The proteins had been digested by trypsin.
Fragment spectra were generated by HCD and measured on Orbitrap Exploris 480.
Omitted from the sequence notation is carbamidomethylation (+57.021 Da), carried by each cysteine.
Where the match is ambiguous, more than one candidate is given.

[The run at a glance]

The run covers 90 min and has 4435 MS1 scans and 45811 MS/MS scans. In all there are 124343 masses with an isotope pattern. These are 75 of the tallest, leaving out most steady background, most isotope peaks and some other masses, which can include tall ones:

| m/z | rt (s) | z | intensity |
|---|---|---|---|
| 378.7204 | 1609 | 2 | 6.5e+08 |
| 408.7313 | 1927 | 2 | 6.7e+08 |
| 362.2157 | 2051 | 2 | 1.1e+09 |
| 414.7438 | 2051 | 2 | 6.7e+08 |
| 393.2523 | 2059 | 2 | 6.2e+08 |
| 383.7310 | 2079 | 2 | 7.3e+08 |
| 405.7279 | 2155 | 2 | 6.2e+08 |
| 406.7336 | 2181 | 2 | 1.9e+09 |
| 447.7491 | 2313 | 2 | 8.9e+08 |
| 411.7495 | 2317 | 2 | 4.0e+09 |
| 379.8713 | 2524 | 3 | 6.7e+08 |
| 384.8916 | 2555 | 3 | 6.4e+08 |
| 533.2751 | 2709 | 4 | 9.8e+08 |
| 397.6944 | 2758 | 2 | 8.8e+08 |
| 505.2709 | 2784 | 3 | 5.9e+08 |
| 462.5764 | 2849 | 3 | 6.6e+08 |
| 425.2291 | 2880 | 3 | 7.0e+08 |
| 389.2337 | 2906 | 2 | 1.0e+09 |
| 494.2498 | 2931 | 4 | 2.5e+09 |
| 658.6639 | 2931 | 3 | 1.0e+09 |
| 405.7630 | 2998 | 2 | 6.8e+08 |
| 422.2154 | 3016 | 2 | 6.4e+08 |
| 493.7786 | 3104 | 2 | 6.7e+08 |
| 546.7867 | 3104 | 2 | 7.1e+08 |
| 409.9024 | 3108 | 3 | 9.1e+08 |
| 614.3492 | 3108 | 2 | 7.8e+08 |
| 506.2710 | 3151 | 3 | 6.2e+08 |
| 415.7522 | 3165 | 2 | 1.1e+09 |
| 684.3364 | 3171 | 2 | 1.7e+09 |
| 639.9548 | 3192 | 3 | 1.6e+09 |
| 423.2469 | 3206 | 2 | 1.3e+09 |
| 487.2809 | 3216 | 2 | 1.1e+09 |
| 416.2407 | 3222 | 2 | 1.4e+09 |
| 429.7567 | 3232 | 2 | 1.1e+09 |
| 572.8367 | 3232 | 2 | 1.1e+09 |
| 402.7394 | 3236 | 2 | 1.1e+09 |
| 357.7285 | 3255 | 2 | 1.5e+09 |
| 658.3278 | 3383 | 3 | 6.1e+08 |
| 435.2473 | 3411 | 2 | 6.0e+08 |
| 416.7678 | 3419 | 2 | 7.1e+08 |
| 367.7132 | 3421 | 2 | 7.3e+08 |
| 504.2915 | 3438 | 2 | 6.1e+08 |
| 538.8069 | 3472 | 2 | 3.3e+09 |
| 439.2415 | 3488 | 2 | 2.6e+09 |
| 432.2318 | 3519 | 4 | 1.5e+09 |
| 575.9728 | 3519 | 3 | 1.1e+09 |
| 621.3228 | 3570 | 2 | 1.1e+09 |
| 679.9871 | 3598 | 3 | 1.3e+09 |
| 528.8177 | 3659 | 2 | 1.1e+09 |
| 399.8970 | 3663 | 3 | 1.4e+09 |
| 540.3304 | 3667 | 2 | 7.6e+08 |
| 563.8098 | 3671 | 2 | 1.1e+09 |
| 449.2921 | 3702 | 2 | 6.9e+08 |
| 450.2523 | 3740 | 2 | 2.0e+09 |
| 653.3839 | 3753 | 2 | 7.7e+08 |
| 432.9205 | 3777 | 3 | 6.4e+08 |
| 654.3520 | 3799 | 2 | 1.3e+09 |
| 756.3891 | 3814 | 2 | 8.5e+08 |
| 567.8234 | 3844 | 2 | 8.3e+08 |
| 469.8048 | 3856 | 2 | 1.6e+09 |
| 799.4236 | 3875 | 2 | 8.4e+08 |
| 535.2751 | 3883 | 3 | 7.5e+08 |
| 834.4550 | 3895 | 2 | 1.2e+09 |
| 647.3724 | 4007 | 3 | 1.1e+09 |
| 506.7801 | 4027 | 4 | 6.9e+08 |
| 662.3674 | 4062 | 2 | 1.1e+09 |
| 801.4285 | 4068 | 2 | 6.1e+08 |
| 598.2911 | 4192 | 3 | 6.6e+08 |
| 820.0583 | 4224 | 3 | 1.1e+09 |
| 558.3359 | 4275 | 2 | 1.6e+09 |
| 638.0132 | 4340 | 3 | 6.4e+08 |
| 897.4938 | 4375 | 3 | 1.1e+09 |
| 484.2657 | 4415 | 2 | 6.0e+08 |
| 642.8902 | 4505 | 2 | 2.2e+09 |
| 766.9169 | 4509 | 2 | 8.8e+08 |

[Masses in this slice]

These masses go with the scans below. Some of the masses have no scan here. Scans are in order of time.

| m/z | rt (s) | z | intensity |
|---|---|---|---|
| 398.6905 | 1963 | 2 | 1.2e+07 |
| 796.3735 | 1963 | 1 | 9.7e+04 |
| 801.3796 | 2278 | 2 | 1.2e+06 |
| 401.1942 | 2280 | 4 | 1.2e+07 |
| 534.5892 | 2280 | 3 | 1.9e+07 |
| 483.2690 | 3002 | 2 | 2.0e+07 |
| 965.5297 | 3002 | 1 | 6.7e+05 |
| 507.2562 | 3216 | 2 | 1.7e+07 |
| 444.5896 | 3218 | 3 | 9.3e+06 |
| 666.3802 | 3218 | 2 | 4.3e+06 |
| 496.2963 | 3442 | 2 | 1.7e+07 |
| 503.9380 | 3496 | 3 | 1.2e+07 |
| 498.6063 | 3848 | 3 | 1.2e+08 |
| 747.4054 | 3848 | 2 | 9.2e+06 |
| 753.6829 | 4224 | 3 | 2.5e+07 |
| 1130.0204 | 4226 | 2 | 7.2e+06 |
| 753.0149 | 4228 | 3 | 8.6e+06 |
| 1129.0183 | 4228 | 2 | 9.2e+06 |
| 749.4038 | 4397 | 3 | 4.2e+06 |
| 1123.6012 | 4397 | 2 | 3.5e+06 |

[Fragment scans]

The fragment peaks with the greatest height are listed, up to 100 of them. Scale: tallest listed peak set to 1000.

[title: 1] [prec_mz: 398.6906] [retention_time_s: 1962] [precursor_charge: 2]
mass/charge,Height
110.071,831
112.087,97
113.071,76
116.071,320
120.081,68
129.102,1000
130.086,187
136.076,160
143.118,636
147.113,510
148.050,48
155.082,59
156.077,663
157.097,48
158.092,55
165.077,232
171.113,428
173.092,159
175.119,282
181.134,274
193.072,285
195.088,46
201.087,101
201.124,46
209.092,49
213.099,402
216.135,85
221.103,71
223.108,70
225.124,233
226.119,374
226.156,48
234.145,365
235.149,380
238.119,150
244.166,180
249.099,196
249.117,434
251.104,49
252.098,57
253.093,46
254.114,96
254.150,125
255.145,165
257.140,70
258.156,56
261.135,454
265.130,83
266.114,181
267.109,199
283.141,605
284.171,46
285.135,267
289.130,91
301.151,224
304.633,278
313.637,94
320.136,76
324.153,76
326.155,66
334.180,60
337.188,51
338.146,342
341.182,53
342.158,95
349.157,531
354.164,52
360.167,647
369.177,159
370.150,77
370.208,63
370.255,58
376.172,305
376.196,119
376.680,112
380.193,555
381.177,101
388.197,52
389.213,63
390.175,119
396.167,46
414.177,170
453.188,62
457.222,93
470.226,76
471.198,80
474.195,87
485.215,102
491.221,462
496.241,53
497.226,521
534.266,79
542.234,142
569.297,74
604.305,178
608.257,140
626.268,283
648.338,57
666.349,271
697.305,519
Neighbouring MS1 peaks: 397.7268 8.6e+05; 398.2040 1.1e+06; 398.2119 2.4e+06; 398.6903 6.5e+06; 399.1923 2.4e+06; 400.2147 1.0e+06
Identified fragments: 156.077 [y1] | 213.099 [y2] | 360.167 [y3] | 497.226 [y4] | 249.117 [y4^2+] | 626.268 [y5] | 313.637 [y5^2+] | 697.305 [y6] | 349.157 [y6^2+] | 171.113 [b2] | 195.088 [y2-18] | 342.158 [y3-18] | 608.257 [y5-18] | 304.633 [y5-18^2+] | 143.118 [a2] | 390.175 [precursor-17^2+] | 320.136 [internal-AEH-18] | 338.146 [internal-AEH] | 396.167 [internal-EHF-18] | 414.177 [internal-EHF] | 471.198 [internal-EHFG] | 485.215 [internal-AEHF] | 110.071 [immonium H] | 120.081 [immonium F]
Best match: VAEHFGH (0.99)

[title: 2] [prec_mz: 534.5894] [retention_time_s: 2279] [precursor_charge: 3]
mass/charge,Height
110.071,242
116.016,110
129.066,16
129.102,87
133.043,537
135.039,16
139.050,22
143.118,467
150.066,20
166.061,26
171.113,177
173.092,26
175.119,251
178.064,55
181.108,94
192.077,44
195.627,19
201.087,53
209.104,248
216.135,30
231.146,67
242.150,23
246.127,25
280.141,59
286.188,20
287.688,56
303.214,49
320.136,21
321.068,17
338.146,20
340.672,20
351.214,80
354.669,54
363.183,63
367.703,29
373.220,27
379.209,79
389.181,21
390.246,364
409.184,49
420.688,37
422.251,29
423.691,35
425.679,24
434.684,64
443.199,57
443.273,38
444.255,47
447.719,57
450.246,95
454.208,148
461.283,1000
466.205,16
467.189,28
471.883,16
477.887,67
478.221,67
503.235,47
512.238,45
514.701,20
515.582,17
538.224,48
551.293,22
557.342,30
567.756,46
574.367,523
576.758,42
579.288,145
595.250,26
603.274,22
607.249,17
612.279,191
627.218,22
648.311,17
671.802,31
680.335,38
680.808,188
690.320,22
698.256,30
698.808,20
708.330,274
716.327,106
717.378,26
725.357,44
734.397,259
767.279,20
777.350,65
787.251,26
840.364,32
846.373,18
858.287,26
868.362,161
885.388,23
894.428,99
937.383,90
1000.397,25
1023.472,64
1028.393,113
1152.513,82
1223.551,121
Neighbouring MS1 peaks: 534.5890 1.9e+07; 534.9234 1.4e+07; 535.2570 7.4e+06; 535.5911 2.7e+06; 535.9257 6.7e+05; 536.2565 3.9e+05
Identified fragments: 175.119 [y1] | 303.214 [y2] | 390.246 [y3] | 195.627 [y3^2+] | 461.283 [y4] | 231.146 [y4^2+] | 574.367 [y5] | 287.688 [y5^2+] | 734.397 [y6] | 367.703 [y6^2+] | 894.428 [y7] | 447.719 [y7^2+] | 1023.472 [y8] | 512.238 [y8^2+] | 1152.513 [y9] | 576.758 [y9^2+] | 1223.551 [y10] | 612.279 [y10^2+] | 680.808 [y11^2+] | 454.208 [y11^3+] | 716.327 [y12^2+] | 477.887 [y12^3+] | 515.582 [y13^3+] | 171.113 [b2] | 242.150 [b3] | 379.209 [b4] | 450.246 [b5] | 579.288 [b6] | 708.330 [b7] | 354.669 [b7^2+] | 868.362 [b8] | 434.684 [b8^2+] | 1028.393 [b9] | 514.701 [b9^2+] | 286.188 [y2-17] | 373.220 [y3-17] | 443.273 [y4-18] | 444.255 [y4-17] | 557.342 [y5-17] | 717.378 [y6-17] | 503.235 [y8-18^2+] | 567.756 [y9-18^2+] | 603.274 [y10-18^2+] | 671.802 [y11-18^2+] | 690.320 [b7-18] | 425.679 [b8-18^2+] | 143.118 [a2] | 351.214 [a4] | 422.251 [a5] | 551.293 [a6] | 680.335 [a7] | 840.364 [a8] | 1000.397 [a9] | 173.092 [internal-AE-28] | 181.108 [internal-AH-28] | 201.087 [internal-AE] | 209.104 [internal-AH] | 216.135 [internal-SK] | 280.141 [internal-AHA] | 320.136 [internal-HAE-18] | 321.068 [internal-CC] | 338.146 [internal-HAE] | 409.184 [internal-AHAE] | 467.189 [internal-HAEE] | 110.071 [immonium H] | 133.043 [immonium C(cam)] | 478.221 [y12^3+ isotope]
Best match: GIAHAEECCLASKR (0.99)

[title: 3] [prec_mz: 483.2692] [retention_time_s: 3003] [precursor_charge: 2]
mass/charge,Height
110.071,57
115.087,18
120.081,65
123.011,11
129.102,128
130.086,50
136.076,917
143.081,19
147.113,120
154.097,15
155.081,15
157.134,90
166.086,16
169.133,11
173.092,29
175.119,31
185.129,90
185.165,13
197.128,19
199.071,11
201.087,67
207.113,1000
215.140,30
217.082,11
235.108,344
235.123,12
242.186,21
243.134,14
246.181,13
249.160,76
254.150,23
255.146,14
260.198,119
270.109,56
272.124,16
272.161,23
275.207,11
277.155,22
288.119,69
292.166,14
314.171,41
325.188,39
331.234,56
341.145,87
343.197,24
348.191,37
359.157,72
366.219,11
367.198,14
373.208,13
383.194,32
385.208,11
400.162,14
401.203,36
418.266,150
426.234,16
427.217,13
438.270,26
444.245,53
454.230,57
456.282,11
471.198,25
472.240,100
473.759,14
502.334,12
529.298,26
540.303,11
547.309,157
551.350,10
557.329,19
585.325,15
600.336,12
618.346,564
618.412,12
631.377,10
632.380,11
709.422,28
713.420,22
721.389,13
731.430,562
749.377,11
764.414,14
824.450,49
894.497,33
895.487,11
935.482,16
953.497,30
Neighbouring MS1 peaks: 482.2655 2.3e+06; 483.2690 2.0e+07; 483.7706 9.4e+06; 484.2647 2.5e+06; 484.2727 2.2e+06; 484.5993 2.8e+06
Identified fragments: 147.113 [y1] | 260.198 [y2] | 331.234 [y3] | 418.266 [y4] | 547.309 [y5] | 618.346 [y6] | 731.430 [y7] | 366.219 [y7^2+] | 894.497 [y8] | 235.108 [b2] | 348.191 [b3] | 129.102 [y1-18] | 130.086 [y1-17] | 242.186 [y2-18] | 529.298 [y5-18] | 600.336 [y6-18] | 713.420 [y7-18] | 207.113 [a2] | 157.134 [internal-LA-28] | 173.092 [internal-AE-28] | 185.129 [internal-LA] | 199.071 [internal-ES-18] | 201.087 [internal-AE] | 217.082 [internal-ES] | 249.160 [internal-YL-28] | 254.150 [internal-SAL-18] | 270.109 [internal-AES-18] | 272.161 [internal-SAL] | 277.155 [internal-YL] | 288.119 [internal-AES] | 314.171 [internal-LAE] | 359.157 [internal-AESA] | 401.203 [internal-LAES] | 136.076 [immonium Y]
Best match: AYLAESALK (0.99)

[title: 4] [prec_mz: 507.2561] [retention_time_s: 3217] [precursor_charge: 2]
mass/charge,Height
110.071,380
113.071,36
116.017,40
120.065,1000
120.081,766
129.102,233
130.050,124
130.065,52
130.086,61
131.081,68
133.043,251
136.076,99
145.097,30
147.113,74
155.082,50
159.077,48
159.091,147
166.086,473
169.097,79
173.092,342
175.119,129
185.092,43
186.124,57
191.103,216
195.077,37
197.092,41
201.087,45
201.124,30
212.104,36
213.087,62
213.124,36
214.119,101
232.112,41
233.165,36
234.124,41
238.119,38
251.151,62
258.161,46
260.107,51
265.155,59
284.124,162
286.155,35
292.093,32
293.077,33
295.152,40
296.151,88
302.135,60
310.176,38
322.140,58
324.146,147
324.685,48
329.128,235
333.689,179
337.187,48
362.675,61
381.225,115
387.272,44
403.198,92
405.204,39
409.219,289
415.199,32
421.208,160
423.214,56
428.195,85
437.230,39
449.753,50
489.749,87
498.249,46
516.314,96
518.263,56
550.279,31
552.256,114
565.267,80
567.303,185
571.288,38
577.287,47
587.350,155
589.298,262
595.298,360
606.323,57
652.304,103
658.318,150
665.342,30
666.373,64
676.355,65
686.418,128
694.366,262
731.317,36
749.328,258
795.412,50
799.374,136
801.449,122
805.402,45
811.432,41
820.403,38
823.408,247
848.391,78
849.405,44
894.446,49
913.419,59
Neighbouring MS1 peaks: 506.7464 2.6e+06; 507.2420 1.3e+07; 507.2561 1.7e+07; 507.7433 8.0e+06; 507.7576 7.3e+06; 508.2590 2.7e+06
Identified fragments: 120.065 [y1] | 191.103 [y2] | 159.077 [b2] | 409.219 [b4] | 595.298 [b5] | 694.366 [b6] | 823.408 [b7] | 894.446 [b8] | 173.092 [y2-18] | 302.135 [y3-18] | 362.675 [y6-18^2+] | 577.287 [b5-18] | 676.355 [b6-18] | 805.402 [b7-18] | 131.081 [a2] | 381.225 [a4] | 567.303 [a5] | 666.373 [a6] | 795.412 [a7] | 498.249 [precursor-18^2+] | 415.199 [internal-WVE] | 423.214 [internal-HWV] | 437.230 [internal-IHW] | 552.256 [internal-HWVE] | 110.071 [immonium H] | 159.091 [immonium W]
Best match: GTIHWVEAT (0.99)

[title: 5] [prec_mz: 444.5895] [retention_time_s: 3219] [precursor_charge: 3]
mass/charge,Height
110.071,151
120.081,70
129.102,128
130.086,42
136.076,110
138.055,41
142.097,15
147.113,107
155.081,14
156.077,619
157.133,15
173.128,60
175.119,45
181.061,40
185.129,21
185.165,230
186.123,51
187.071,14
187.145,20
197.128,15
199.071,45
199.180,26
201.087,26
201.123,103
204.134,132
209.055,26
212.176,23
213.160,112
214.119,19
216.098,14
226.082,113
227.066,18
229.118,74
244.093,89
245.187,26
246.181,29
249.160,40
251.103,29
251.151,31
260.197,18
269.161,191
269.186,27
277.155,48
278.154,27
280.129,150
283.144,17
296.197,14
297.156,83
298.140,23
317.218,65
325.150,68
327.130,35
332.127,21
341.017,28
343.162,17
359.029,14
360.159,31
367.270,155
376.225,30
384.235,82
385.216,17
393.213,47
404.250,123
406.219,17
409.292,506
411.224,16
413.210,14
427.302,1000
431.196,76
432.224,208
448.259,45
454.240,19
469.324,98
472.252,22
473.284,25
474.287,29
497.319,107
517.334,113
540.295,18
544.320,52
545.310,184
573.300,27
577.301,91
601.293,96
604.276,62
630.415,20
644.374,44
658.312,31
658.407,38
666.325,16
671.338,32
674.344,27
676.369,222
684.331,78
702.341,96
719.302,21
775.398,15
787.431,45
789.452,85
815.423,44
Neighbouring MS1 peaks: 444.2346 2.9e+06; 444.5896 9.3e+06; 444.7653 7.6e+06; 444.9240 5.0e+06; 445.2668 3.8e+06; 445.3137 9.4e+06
Identified fragments: 147.113 [y1] | 204.134 [y2] | 317.218 [y3] | 404.250 [y4] | 517.334 [y5] | 630.415 [y6] | 385.216 [b3] | 472.252 [b4] | 601.293 [b5] | 702.341 [b6] | 815.423 [b7] | 129.102 [y1-18] | 130.086 [y1-17] | 186.123 [y2-18] | 454.240 [b4-18] | 684.331 [b6-18] | 343.162 [b6-17^2+] | 573.300 [a5] | 674.344 [a6] | 787.431 [a7]
Best match: ERVSETLISIGK (0.90)

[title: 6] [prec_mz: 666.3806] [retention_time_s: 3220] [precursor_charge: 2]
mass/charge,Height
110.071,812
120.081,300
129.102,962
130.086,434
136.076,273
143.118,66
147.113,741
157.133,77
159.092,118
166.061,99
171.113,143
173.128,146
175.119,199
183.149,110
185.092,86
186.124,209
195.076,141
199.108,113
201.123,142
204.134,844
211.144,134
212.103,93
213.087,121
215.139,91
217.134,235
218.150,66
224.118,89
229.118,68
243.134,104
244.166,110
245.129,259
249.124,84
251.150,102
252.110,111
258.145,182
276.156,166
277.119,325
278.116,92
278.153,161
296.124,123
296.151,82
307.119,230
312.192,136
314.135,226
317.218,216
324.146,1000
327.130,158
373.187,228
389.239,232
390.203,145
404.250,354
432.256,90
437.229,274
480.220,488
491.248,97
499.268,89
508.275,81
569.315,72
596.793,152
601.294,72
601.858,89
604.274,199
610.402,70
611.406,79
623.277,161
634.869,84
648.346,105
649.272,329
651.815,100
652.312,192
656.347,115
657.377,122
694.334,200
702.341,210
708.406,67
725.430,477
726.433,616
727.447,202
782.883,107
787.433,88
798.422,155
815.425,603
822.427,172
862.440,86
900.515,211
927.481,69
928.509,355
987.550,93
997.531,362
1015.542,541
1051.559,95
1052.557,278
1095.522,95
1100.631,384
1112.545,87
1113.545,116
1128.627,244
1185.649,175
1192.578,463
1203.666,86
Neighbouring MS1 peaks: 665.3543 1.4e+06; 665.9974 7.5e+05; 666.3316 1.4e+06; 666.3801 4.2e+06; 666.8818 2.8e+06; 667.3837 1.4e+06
Same neutral mass as scan 5, at another charge and at about the same time. The peaks in common include scan 5's b5, b6, b7, y1, y2, y3 and y4.
Identified fragments: 147.113 [y1] | 204.134 [y2] | 317.218 [y3] | 404.250 [y4] | 601.858 [y11^2+] | 601.294 [b5] | 702.341 [b6] | 815.425 [b7] | 928.509 [b8] | 1015.542 [b9] | 508.275 [b9^2+] | 1128.627 [b10] | 1185.649 [b11] | 129.102 [y1-18] | 130.086 [y1-17] | 186.124 [y2-18] | 997.531 [b9-18] | 499.268 [b9-18^2+] | 787.433 [a7] | 900.515 [a8] | 987.550 [a9] | 1100.631 [a10] | 657.377 [precursor-18^2+] | 258.145 [internal-SIG]
Best match: ERVSETLISIGK (0.95)
Apparently also in the isolation window: ETTVPFQPTGDKPVYCR, 3+, precursor 665.66. Ions: 175.119 [y1] | 694.334 [y5] | 822.427 [y6] | 1095.522 [y9] | 1192.578 [y10]

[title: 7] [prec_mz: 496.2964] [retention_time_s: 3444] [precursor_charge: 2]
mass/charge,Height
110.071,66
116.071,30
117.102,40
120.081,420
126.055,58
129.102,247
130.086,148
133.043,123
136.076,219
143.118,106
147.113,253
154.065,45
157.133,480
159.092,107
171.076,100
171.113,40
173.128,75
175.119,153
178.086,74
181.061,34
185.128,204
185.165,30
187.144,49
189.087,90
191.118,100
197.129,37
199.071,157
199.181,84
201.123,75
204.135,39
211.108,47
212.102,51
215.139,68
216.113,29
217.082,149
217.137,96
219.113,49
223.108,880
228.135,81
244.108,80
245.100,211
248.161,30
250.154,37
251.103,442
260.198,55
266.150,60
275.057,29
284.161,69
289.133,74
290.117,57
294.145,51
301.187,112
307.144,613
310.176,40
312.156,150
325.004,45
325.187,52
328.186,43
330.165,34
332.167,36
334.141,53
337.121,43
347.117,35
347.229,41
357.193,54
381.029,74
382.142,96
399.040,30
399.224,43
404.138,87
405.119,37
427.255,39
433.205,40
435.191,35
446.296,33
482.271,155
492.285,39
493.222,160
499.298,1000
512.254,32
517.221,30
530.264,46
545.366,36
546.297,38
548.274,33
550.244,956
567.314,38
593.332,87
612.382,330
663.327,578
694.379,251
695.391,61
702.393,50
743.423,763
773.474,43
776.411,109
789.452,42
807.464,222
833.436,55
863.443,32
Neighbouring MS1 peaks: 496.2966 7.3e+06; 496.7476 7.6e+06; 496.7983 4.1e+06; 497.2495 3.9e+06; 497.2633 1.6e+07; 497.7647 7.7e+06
Identified fragments: 147.113 [y1] | 248.161 [y2] | 347.229 [y3] | 446.296 [y4] | 545.366 [y5] | 773.474 [y7] | 219.113 [b2] | 334.141 [b3] | 546.297 [b5] | 129.102 [y1-18] | 130.086 [y1-17] | 215.139 [y4-17^2+] | 191.118 [a2] | 120.081 [immonium F]
Best match: FADIVVVTK (0.90)
Apparently also in the isolation window: ESILGWCK, 2+, precursor 496.75. Ions: 217.082 [b2] | 307.144 [y2] | 330.165 [b3] | 493.222 [y3] | 550.244 [y4] | 663.327 [y5] | 776.411 [y6] | 863.443 [y7]

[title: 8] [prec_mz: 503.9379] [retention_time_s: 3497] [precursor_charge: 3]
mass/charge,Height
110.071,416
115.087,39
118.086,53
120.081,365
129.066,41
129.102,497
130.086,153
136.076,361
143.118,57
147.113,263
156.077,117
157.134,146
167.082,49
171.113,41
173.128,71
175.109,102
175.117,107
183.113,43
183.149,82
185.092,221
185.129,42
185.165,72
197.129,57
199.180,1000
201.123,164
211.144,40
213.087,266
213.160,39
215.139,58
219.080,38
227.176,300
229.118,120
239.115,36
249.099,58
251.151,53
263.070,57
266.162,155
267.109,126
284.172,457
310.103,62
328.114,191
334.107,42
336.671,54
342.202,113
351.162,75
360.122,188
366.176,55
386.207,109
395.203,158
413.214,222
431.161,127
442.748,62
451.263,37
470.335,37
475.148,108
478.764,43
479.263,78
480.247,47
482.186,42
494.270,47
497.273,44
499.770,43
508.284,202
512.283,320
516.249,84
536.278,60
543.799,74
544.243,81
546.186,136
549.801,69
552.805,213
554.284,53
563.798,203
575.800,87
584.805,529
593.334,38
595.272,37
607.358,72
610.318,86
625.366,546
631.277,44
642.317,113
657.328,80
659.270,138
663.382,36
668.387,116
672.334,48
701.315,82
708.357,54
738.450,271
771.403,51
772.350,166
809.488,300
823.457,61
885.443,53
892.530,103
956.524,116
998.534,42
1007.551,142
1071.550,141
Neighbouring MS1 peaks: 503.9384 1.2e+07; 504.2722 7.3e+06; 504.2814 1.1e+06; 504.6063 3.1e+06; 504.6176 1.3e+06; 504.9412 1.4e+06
Identified fragments: 147.113 [y1] | 284.172 [y2] | 413.214 [y3] | 512.283 [y4] | 625.366 [y5] | 738.450 [y6] | 809.488 [y7] | 956.524 [y8] | 478.764 [y8^2+] | 1071.550 [y9] | 536.278 [y9^2+] | 584.805 [y10^2+] | 642.317 [y11^2+] | 227.176 [b2] | 342.202 [b3] | 554.284 [b5] | 701.315 [b6] | 772.350 [b7] | 885.443 [b8] | 129.102 [y1-18] | 130.086 [y1-17] | 266.162 [y2-18] | 395.203 [y3-18] | 494.270 [y4-18] | 607.358 [y5-18] | 892.530 [y8-64] | 1007.551 [y9-64] | 552.805 [y10-64^2+] | 575.800 [y10-18^2+] | 610.318 [y11-64^2+] | 708.357 [b7-64] | 199.180 [a2] | 157.134 [internal-AL-28] | 185.092 [internal-DP-28] | 185.129 [internal-AL] | 185.165 [internal-LV-28] | 201.123 [internal-LD-28] | 213.087 [internal-DP] | 213.160 [internal-LV] | 219.080 [internal-M[+15.9949]A] | 229.118 [internal-LD] | 239.115 [internal-EH-28] | 249.099 [internal-EH-18] | 263.070 [internal-DM[+15.9949]] | 267.109 [internal-EH] | 328.114 [internal-DPD] | 334.107 [internal-DM[+15.9949]A] | 360.122 [internal-PDM[+15.9949]] | 366.176 [internal-VEH] | 431.161 [internal-PDM[+15.9949]A] | 475.148 [internal-DPDM[+15.9949]] | 479.263 [internal-LVEH] | 544.243 [internal-PDM[+15.9949]AL] | 657.328 [internal-PDM[+15.9949]ALL] | 110.071 [immonium H]
Best match: LLDPDM[+15.9949]ALLVEHK (0.99)

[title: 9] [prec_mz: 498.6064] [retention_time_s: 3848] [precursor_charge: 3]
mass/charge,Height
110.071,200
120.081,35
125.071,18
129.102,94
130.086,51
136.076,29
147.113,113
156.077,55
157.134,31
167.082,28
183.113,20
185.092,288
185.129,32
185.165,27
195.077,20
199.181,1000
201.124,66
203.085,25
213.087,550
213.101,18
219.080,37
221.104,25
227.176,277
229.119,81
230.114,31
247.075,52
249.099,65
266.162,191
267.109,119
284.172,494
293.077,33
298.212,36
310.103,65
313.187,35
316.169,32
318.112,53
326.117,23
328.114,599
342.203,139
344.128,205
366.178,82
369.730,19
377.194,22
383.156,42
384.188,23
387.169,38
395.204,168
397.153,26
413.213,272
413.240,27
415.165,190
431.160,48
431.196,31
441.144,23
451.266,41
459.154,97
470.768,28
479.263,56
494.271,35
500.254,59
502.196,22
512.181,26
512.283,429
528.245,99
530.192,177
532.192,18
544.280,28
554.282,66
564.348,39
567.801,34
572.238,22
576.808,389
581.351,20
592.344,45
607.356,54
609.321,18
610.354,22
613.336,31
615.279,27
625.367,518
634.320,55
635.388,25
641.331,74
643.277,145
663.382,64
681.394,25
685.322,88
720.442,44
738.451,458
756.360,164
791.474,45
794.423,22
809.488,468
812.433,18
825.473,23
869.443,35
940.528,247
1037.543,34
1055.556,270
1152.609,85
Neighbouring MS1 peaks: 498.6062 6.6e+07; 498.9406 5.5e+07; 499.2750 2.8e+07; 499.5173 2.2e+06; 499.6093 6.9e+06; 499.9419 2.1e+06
Relative to scan 8, the neutral mass is about 15.99 Da lighter. Shared peaks include that scan's b5, y1, y2, y3, y4, y5, y6 and y7. Shifted by that mass, divided by the ion's charge: scan 8's b6 to 685.322, b7 to 756.360, b8 to 869.443, y8 to 940.528, y8^2+ to 470.768.
Identified fragments: 147.113 [y1] | 284.172 [y2] | 413.213 [y3] | 512.283 [y4] | 625.367 [y5] | 313.187 [y5^2+] | 738.451 [y6] | 369.730 [y6^2+] | 809.488 [y7] | 940.528 [y8] | 470.768 [y8^2+] | 1055.556 [y9] | 1152.609 [y10] | 576.808 [y10^2+] | 634.320 [y11^2+] | 227.176 [b2] | 342.203 [b3] | 554.282 [b5] | 685.322 [b6] | 756.360 [b7] | 869.443 [b8] | 129.102 [y1-18] | 130.086 [y1-17] | 266.162 [y2-18] | 395.204 [y3-18] | 494.271 [y4-18] | 607.356 [y5-18] | 720.442 [y6-18] | 791.474 [y7-18] | 1037.543 [y9-18] | 567.801 [y10-18^2+] | 199.181 [a2] | 157.134 [internal-AL-28] | 185.092 [internal-DP-28] | 185.129 [internal-AL] | 201.124 [internal-LD-28] | 203.085 [internal-MA] | 213.087 [internal-DP] | 219.080 [internal-DM-28] | 229.119 [internal-LD] | 247.075 [internal-DM] | 249.099 [internal-EH-18] | 267.109 [internal-EH] | 298.212 [internal-ALL] | 316.169 [internal-MAL] | 318.112 [internal-DMA] | 328.114 [internal-DPD] | 344.128 [internal-PDM] | 366.178 [internal-VEH] | 415.165 [internal-PDMA] | 431.196 [internal-DMAL] | 459.154 [internal-DPDM] | 479.263 [internal-LVEH] | 528.245 [internal-PDMAL] | 641.331 [internal-PDMALL] | 110.071 [immonium H]
Best match: LLDPDMALLVEHK (0.99)

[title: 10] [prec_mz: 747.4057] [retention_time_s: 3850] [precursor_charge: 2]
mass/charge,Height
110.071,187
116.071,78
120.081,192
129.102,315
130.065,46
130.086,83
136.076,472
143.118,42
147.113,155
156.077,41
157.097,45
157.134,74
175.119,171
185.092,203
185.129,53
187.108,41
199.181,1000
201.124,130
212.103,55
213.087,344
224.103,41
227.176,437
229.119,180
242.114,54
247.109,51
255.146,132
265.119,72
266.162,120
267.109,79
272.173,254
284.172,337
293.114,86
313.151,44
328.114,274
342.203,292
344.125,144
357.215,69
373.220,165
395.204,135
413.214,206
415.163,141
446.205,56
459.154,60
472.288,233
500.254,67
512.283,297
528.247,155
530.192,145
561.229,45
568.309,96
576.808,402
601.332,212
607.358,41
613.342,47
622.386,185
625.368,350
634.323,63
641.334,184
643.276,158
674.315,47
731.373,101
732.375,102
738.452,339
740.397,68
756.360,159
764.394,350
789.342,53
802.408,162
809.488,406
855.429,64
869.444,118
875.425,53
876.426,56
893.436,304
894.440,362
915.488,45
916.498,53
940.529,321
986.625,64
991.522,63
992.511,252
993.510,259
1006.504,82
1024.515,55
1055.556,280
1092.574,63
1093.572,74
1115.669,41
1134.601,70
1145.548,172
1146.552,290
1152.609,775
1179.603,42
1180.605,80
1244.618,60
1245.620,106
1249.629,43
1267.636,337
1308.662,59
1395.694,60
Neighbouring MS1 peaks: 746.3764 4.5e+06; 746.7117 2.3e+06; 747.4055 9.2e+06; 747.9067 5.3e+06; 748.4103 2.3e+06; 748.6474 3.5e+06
The same neutral mass as scan 9, in a different charge state and at about the same time. Shared peaks include scan 9's y5, y6, y7, y8, y9, y10, y10^2+ and y11^2+.
Identified fragments: 147.113 [y1] | 284.172 [y2] | 413.214 [y3] | 512.283 [y4] | 625.368 [y5] | 738.452 [y6] | 809.488 [y7] | 940.529 [y8] | 1055.556 [y9] | 1152.609 [y10] | 576.808 [y10^2+] | 1267.636 [y11] | 634.323 [y11^2+] | 227.176 [b2] | 342.203 [b3] | 756.360 [b7] | 869.444 [b8] | 129.102 [y1-18] | 130.086 [y1-17] | 266.162 [y2-18] | 395.204 [y3-18] | 607.358 [y5-18] | 1134.601 [y10-18] | 1249.629 [y11-18] | 199.181 [a2] | 157.134 [internal-AL-28] | 185.092 [internal-DP-28] | 185.129 [internal-AL] | 201.124 [internal-LD-28] | 213.087 [internal-DP] | 229.119 [internal-LD] | 267.109 [internal-EH] | 328.114 [internal-DPD] | 344.125 [internal-PDM] | 415.163 [internal-PDMA] | 459.154 [internal-DPDM] | 528.247 [internal-PDMAL] | 641.334 [internal-PDMALL] | 110.071 [immonium H]
Best match: LLDPDMALLVEHK (0.99)
Apparently also in the isolation window: KIDPNYAIDDVVEYEVTPR, 3+, precursor 746.04. Ions: 175.119 [y1] | 272.173 [y2] | 357.215 [b3] | 373.220 [y3] | 472.288 [y4] | 568.309 [b5] | 601.332 [y5] | 731.373 [b6] | 764.394 [y6] | 802.408 [b7] | 893.436 [y7] | 915.488 [b8] | 992.511 [y8] | 1145.548 [b10] | 1244.618 [b11]

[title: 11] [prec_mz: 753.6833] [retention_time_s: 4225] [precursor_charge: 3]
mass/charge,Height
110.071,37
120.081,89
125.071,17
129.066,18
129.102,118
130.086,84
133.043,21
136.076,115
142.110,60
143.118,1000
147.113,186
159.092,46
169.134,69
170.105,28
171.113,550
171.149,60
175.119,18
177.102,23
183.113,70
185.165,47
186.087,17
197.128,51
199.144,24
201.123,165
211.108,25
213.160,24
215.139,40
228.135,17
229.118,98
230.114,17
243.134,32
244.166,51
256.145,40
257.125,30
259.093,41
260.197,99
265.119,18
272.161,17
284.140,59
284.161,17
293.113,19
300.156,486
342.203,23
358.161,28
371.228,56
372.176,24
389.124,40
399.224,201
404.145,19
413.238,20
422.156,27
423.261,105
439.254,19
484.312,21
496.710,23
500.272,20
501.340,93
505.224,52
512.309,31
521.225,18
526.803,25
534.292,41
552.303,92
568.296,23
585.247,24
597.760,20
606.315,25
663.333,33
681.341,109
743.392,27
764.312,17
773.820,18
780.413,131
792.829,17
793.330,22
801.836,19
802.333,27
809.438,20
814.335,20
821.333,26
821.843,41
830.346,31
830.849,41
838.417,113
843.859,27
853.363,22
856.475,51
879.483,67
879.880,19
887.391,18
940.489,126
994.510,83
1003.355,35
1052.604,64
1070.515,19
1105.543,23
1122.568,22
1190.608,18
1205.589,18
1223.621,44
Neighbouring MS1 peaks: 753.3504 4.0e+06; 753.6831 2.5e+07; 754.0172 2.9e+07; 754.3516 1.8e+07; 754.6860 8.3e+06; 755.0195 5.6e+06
Identified fragments: 147.113 [y1] | 244.166 [y2] | 743.392 [y6] | 856.475 [y7] | 1052.604 [y9] | 526.803 [y9^2+] | 389.124 [b3] | 585.247 [b5] | 1003.355 [b8] | 129.102 [y1-18] | 130.086 [y1-17] | 133.043 [immonium C(cam)]
Best match: NNCPVCEEMAPVLEELQPK picked at isotope +2 (0.65) or other (0.35)

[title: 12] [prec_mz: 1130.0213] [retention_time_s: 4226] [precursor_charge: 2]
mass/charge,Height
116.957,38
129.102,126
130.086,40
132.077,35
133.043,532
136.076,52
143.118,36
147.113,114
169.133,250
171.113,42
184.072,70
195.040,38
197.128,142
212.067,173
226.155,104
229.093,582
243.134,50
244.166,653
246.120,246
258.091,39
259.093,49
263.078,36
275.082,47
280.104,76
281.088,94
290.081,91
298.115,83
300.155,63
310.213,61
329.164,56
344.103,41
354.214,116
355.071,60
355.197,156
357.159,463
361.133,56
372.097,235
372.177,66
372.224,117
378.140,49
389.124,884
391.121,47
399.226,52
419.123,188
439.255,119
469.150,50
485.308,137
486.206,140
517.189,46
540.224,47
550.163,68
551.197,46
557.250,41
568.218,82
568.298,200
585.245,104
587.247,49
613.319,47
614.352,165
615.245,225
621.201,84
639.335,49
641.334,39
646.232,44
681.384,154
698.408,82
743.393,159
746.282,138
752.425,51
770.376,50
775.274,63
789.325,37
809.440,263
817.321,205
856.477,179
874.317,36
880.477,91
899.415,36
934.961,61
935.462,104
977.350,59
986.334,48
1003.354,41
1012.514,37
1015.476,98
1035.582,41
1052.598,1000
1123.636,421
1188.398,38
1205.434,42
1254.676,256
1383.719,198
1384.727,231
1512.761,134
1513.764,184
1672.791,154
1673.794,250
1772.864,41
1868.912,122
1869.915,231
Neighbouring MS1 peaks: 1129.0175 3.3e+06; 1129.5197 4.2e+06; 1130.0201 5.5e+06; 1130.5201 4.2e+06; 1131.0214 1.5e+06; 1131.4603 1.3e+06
Identified fragments: 147.113 [y1] | 244.166 [y2] | 372.224 [y3] | 485.308 [y4] | 614.352 [y5] | 743.393 [y6] | 856.477 [y7] | 1052.598 [y9] | 1123.636 [y10] | 1254.676 [y11] | 1383.719 [y12] | 1512.761 [y13] | 1672.791 [y14] | 1868.912 [y16] | 934.961 [y16^2+] | 229.093 [b2] | 389.124 [b3] | 585.245 [b5] | 874.317 [b7] | 1003.354 [b8] | 1205.434 [b10] | 129.102 [y1-18] | 130.086 [y1-17] | 226.155 [y2-18] | 354.214 [y3-18] | 355.197 [y3-17] | 212.067 [b2-17] | 372.097 [b3-17] | 469.150 [b4-17] | 568.218 [b5-17] | 986.334 [b8-17] | 361.133 [a3] | 557.250 [a5] | 169.133 [internal-PV-28] | 197.128 [internal-PV] | 243.134 [internal-LE] | 258.091 [internal-CP] | 259.093 [internal-EE] | 275.082 [internal-NC] | 290.081 [internal-CE] | 310.213 [internal-PVL] | 357.159 [internal-CPV] | 372.177 [internal-LEE] | 419.123 [internal-CEE] | 439.255 [internal-PVLE] | 517.189 [internal-CPVC] | 550.163 [internal-CEEM] | 568.298 [internal-PVLEE] | 615.245 [internal-PVCEE] | 681.384 [internal-PVLEEL] | 746.282 [internal-PVCEEM] | 133.043 [immonium C(cam)] | 935.462 [y16^2+ isotope] | 1384.727 [y12 isotope] | 1513.764 [y13 isotope] | 1673.794 [y14 isotope] | 1869.915 [y16 isotope]
Best match: NNCPVCEEMAPVLEELQPK picked at isotope +2 (0.99)

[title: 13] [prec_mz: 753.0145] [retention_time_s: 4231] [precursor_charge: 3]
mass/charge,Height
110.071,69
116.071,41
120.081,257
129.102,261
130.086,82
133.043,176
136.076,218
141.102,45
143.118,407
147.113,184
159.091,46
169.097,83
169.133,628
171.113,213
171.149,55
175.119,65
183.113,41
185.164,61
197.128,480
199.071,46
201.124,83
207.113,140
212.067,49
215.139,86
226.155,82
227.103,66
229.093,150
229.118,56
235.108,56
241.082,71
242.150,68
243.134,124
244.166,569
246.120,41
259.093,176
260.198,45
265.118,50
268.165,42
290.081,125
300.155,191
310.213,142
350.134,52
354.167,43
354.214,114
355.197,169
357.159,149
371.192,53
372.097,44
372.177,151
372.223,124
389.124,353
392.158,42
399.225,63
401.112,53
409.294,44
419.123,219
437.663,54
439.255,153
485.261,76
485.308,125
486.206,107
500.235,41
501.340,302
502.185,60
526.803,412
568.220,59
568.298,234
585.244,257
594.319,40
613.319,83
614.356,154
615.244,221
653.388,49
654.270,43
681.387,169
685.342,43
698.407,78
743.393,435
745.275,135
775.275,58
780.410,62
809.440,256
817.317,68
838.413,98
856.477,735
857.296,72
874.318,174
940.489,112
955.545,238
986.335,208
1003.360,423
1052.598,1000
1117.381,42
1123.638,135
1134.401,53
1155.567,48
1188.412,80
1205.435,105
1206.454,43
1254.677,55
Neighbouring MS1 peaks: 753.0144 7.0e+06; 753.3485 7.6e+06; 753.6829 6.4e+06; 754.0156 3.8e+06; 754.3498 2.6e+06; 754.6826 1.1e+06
Identified fragments: 147.113 [y1] | 244.166 [y2] | 372.223 [y3] | 485.308 [y4] | 614.356 [y5] | 743.393 [y6] | 856.477 [y7] | 955.545 [y8] | 1052.598 [y9] | 526.803 [y9^2+] | 1123.638 [y10] | 1254.677 [y11] | 229.093 [b2] | 389.124 [b3] | 585.244 [b5] | 745.275 [b6] | 874.318 [b7] | 1003.360 [b8] | 1134.401 [b9] | 1205.435 [b10] | 129.102 [y1-18] | 130.086 [y1-17] | 226.155 [y2-18] | 354.214 [y3-18] | 355.197 [y3-17] | 212.067 [b2-17] | 372.097 [b3-17] | 568.220 [b5-17] | 857.296 [b7-17] | 986.335 [b8-17] | 1117.381 [b9-17] | 1188.412 [b10-17] | 141.102 [internal-AP-28] | 169.097 [internal-AP] | 169.133 [internal-PV-28] | 197.128 [internal-PV] | 215.139 [internal-LE-28] | 241.082 [internal-EE-18] | 242.150 [internal-LQ] | 243.134 [internal-LE] | 259.093 [internal-EE] | 268.165 [internal-APV] | 290.081 [internal-CE] | 310.213 [internal-PVL] | 354.167 [internal-LEE-18] | 357.159 [internal-CPV] | 371.192 [internal-ELQ] | 372.177 [internal-LEE] | 401.112 [internal-CEE-18] | 419.123 [internal-CEE] | 439.255 [internal-PVLE] | 485.261 [internal-LEEL] | 500.235 [internal-EELQ] | 568.298 [internal-PVLEE] | 615.244 [internal-PVCEE] | 133.043 [immonium C(cam)]
Best match: NNCPVCEEMAPVLEELQPK (0.99)

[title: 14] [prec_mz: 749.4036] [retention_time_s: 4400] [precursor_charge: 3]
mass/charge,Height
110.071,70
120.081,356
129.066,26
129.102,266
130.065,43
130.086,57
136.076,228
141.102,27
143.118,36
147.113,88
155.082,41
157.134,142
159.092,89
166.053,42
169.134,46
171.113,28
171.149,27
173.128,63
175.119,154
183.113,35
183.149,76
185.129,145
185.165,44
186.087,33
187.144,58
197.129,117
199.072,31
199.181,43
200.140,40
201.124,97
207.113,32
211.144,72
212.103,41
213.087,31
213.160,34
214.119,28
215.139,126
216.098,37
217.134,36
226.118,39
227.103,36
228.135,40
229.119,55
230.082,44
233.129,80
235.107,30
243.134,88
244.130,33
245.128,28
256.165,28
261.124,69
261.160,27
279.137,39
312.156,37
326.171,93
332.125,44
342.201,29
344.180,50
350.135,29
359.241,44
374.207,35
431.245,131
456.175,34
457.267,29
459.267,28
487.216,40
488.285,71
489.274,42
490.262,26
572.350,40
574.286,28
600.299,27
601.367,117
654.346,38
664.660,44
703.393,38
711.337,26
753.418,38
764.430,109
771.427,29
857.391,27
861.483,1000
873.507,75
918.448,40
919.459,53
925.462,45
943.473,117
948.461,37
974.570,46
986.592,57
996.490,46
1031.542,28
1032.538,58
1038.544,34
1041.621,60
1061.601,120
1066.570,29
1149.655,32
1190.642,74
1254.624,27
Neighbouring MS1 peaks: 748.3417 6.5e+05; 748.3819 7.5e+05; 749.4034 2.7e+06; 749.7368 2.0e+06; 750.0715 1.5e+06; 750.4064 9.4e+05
Identified fragments: 175.119 [y1] | 359.241 [y3] | 488.285 [y4] | 601.367 [y5] | 764.430 [y6] | 861.483 [y7] | 431.245 [y7^2+] | 974.570 [y8] | 1061.601 [y9] | 1190.642 [y10] | 215.139 [b2] | 344.180 [b3] | 457.267 [b4] | 771.427 [b8] | 943.473 [b10] | 374.207 [y6-17^2+] | 197.129 [b2-18] | 326.171 [b3-18] | 654.346 [b7-18] | 753.418 [b8-18] | 925.462 [b10-18] | 1038.544 [b11-18] | 1254.624 [b13-18] | 187.144 [a2] | 143.118 [internal-IG-28] | 157.134 [internal-AI-28] | 171.113 [internal-IG] | 173.128 [internal-TV-28] | 183.113 [internal-TV-18] | 183.149 [internal-LP-28] | 185.129 [internal-AI] | 201.124 [internal-TV] | 211.144 [internal-LP] | 216.098 [internal-GGT] | 228.135 [internal-IGG] | 229.119 [internal-DI] | 233.129 [internal-PY-28] | 243.134 [internal-EI] | 261.124 [internal-PY] | 574.286 [internal-PYLEA] | 136.076 [immonium Y]
Best match: ITEIGGTVGDIESLPYLEAIR (0.99)

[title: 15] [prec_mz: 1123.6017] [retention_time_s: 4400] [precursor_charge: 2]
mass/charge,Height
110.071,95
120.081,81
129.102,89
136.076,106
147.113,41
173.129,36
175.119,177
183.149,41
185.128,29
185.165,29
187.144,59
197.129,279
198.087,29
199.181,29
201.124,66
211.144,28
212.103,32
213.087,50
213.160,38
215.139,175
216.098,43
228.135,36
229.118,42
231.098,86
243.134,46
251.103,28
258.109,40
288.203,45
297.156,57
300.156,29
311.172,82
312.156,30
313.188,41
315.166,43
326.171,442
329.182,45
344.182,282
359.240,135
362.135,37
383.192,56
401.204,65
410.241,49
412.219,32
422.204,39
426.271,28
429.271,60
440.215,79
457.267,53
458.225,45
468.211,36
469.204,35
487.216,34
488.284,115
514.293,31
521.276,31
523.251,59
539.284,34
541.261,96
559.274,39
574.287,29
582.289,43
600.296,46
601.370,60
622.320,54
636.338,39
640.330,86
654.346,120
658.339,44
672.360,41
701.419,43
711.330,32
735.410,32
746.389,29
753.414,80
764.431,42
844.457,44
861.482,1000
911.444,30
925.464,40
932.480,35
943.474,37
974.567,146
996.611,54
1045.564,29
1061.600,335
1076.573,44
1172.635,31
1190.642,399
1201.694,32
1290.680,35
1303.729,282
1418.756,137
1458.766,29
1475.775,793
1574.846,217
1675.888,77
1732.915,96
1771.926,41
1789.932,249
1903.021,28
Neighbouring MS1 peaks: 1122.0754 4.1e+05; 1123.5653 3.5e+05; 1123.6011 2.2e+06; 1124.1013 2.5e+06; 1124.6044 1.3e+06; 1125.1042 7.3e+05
Same neutral mass as scan 14, at another charge and at about the same time. Shared peaks include scan 14's y3, y4, y5, y6, y7, y8, y9 and y10.
Identified fragments: 175.119 [y1] | 288.203 [y2] | 359.240 [y3] | 488.284 [y4] | 601.370 [y5] | 764.431 [y6] | 861.482 [y7] | 974.567 [y8] | 1061.600 [y9] | 1190.642 [y10] | 1303.729 [y11] | 1418.756 [y12] | 1475.775 [y13] | 1574.846 [y14] | 1675.888 [y15] | 1732.915 [y16] | 1789.932 [y17] | 1903.021 [y18] | 215.139 [b2] | 344.182 [b3] | 457.267 [b4] | 514.293 [b5] | 672.360 [b7] | 943.474 [b10] | 844.457 [y7-17] | 1172.635 [y10-18] | 1771.926 [y17-18] | 197.129 [b2-18] | 326.171 [b3-18] | 654.346 [b7-18] | 753.414 [b8-18] | 925.464 [b10-18] | 187.144 [a2] | 429.271 [a4] | 173.129 [internal-TV-28] | 183.149 [internal-LP-28] | 185.128 [internal-AI] | 198.087 [internal-GGT-18] | 201.124 [internal-TV] | 211.144 [internal-LP] | 213.087 [internal-TE-18] | 216.098 [internal-GGT] | 228.135 [internal-IGG] | 229.118 [internal-DI] | 231.098 [internal-TE] | 243.134 [internal-EI] | 300.156 [internal-EIG] | 315.166 [internal-GGTV] | 329.182 [internal-IGGT] | 401.204 [internal-TEIG] | 574.287 [internal-PYLEA] | 136.076 [immonium Y]
Best match: ITEIGGTVGDIESLPYLEAIR (0.99)

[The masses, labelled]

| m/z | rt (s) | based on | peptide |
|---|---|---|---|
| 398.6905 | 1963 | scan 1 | VAEHFGH |
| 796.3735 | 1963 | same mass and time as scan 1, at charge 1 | VAEHFGH |
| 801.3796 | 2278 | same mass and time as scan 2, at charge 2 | GIAHAEECCLASKR |
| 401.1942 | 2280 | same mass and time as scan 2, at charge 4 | GIAHAEECCLASKR |
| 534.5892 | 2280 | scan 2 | GIAHAEECCLASKR |
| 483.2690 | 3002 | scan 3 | AYLAESALK |
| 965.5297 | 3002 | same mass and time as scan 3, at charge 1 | AYLAESALK |
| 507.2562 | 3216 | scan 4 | GTIHWVEAT |
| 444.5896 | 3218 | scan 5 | ERVSETLISIGK |
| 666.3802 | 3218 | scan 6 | ERVSETLISIGK |
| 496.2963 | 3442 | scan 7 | FADIVVVTK |
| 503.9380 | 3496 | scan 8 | LLDPDM[+15.9949]ALLVEHK |
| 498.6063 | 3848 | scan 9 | LLDPDMALLVEHK |
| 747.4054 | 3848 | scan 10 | LLDPDMALLVEHK |
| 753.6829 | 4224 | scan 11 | NNCPVCEEMAPVLEELQPK picked at isotope +2 (uncertain) |
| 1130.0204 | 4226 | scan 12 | NNCPVCEEMAPVLEELQPK picked at isotope +2 |
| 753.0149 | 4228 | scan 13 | NNCPVCEEMAPVLEELQPK |
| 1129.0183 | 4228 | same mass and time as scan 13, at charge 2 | NNCPVCEEMAPVLEELQPK |
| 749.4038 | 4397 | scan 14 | ITEIGGTVGDIESLPYLEAIR |
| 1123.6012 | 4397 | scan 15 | ITEIGGTVGDIESLPYLEAIR |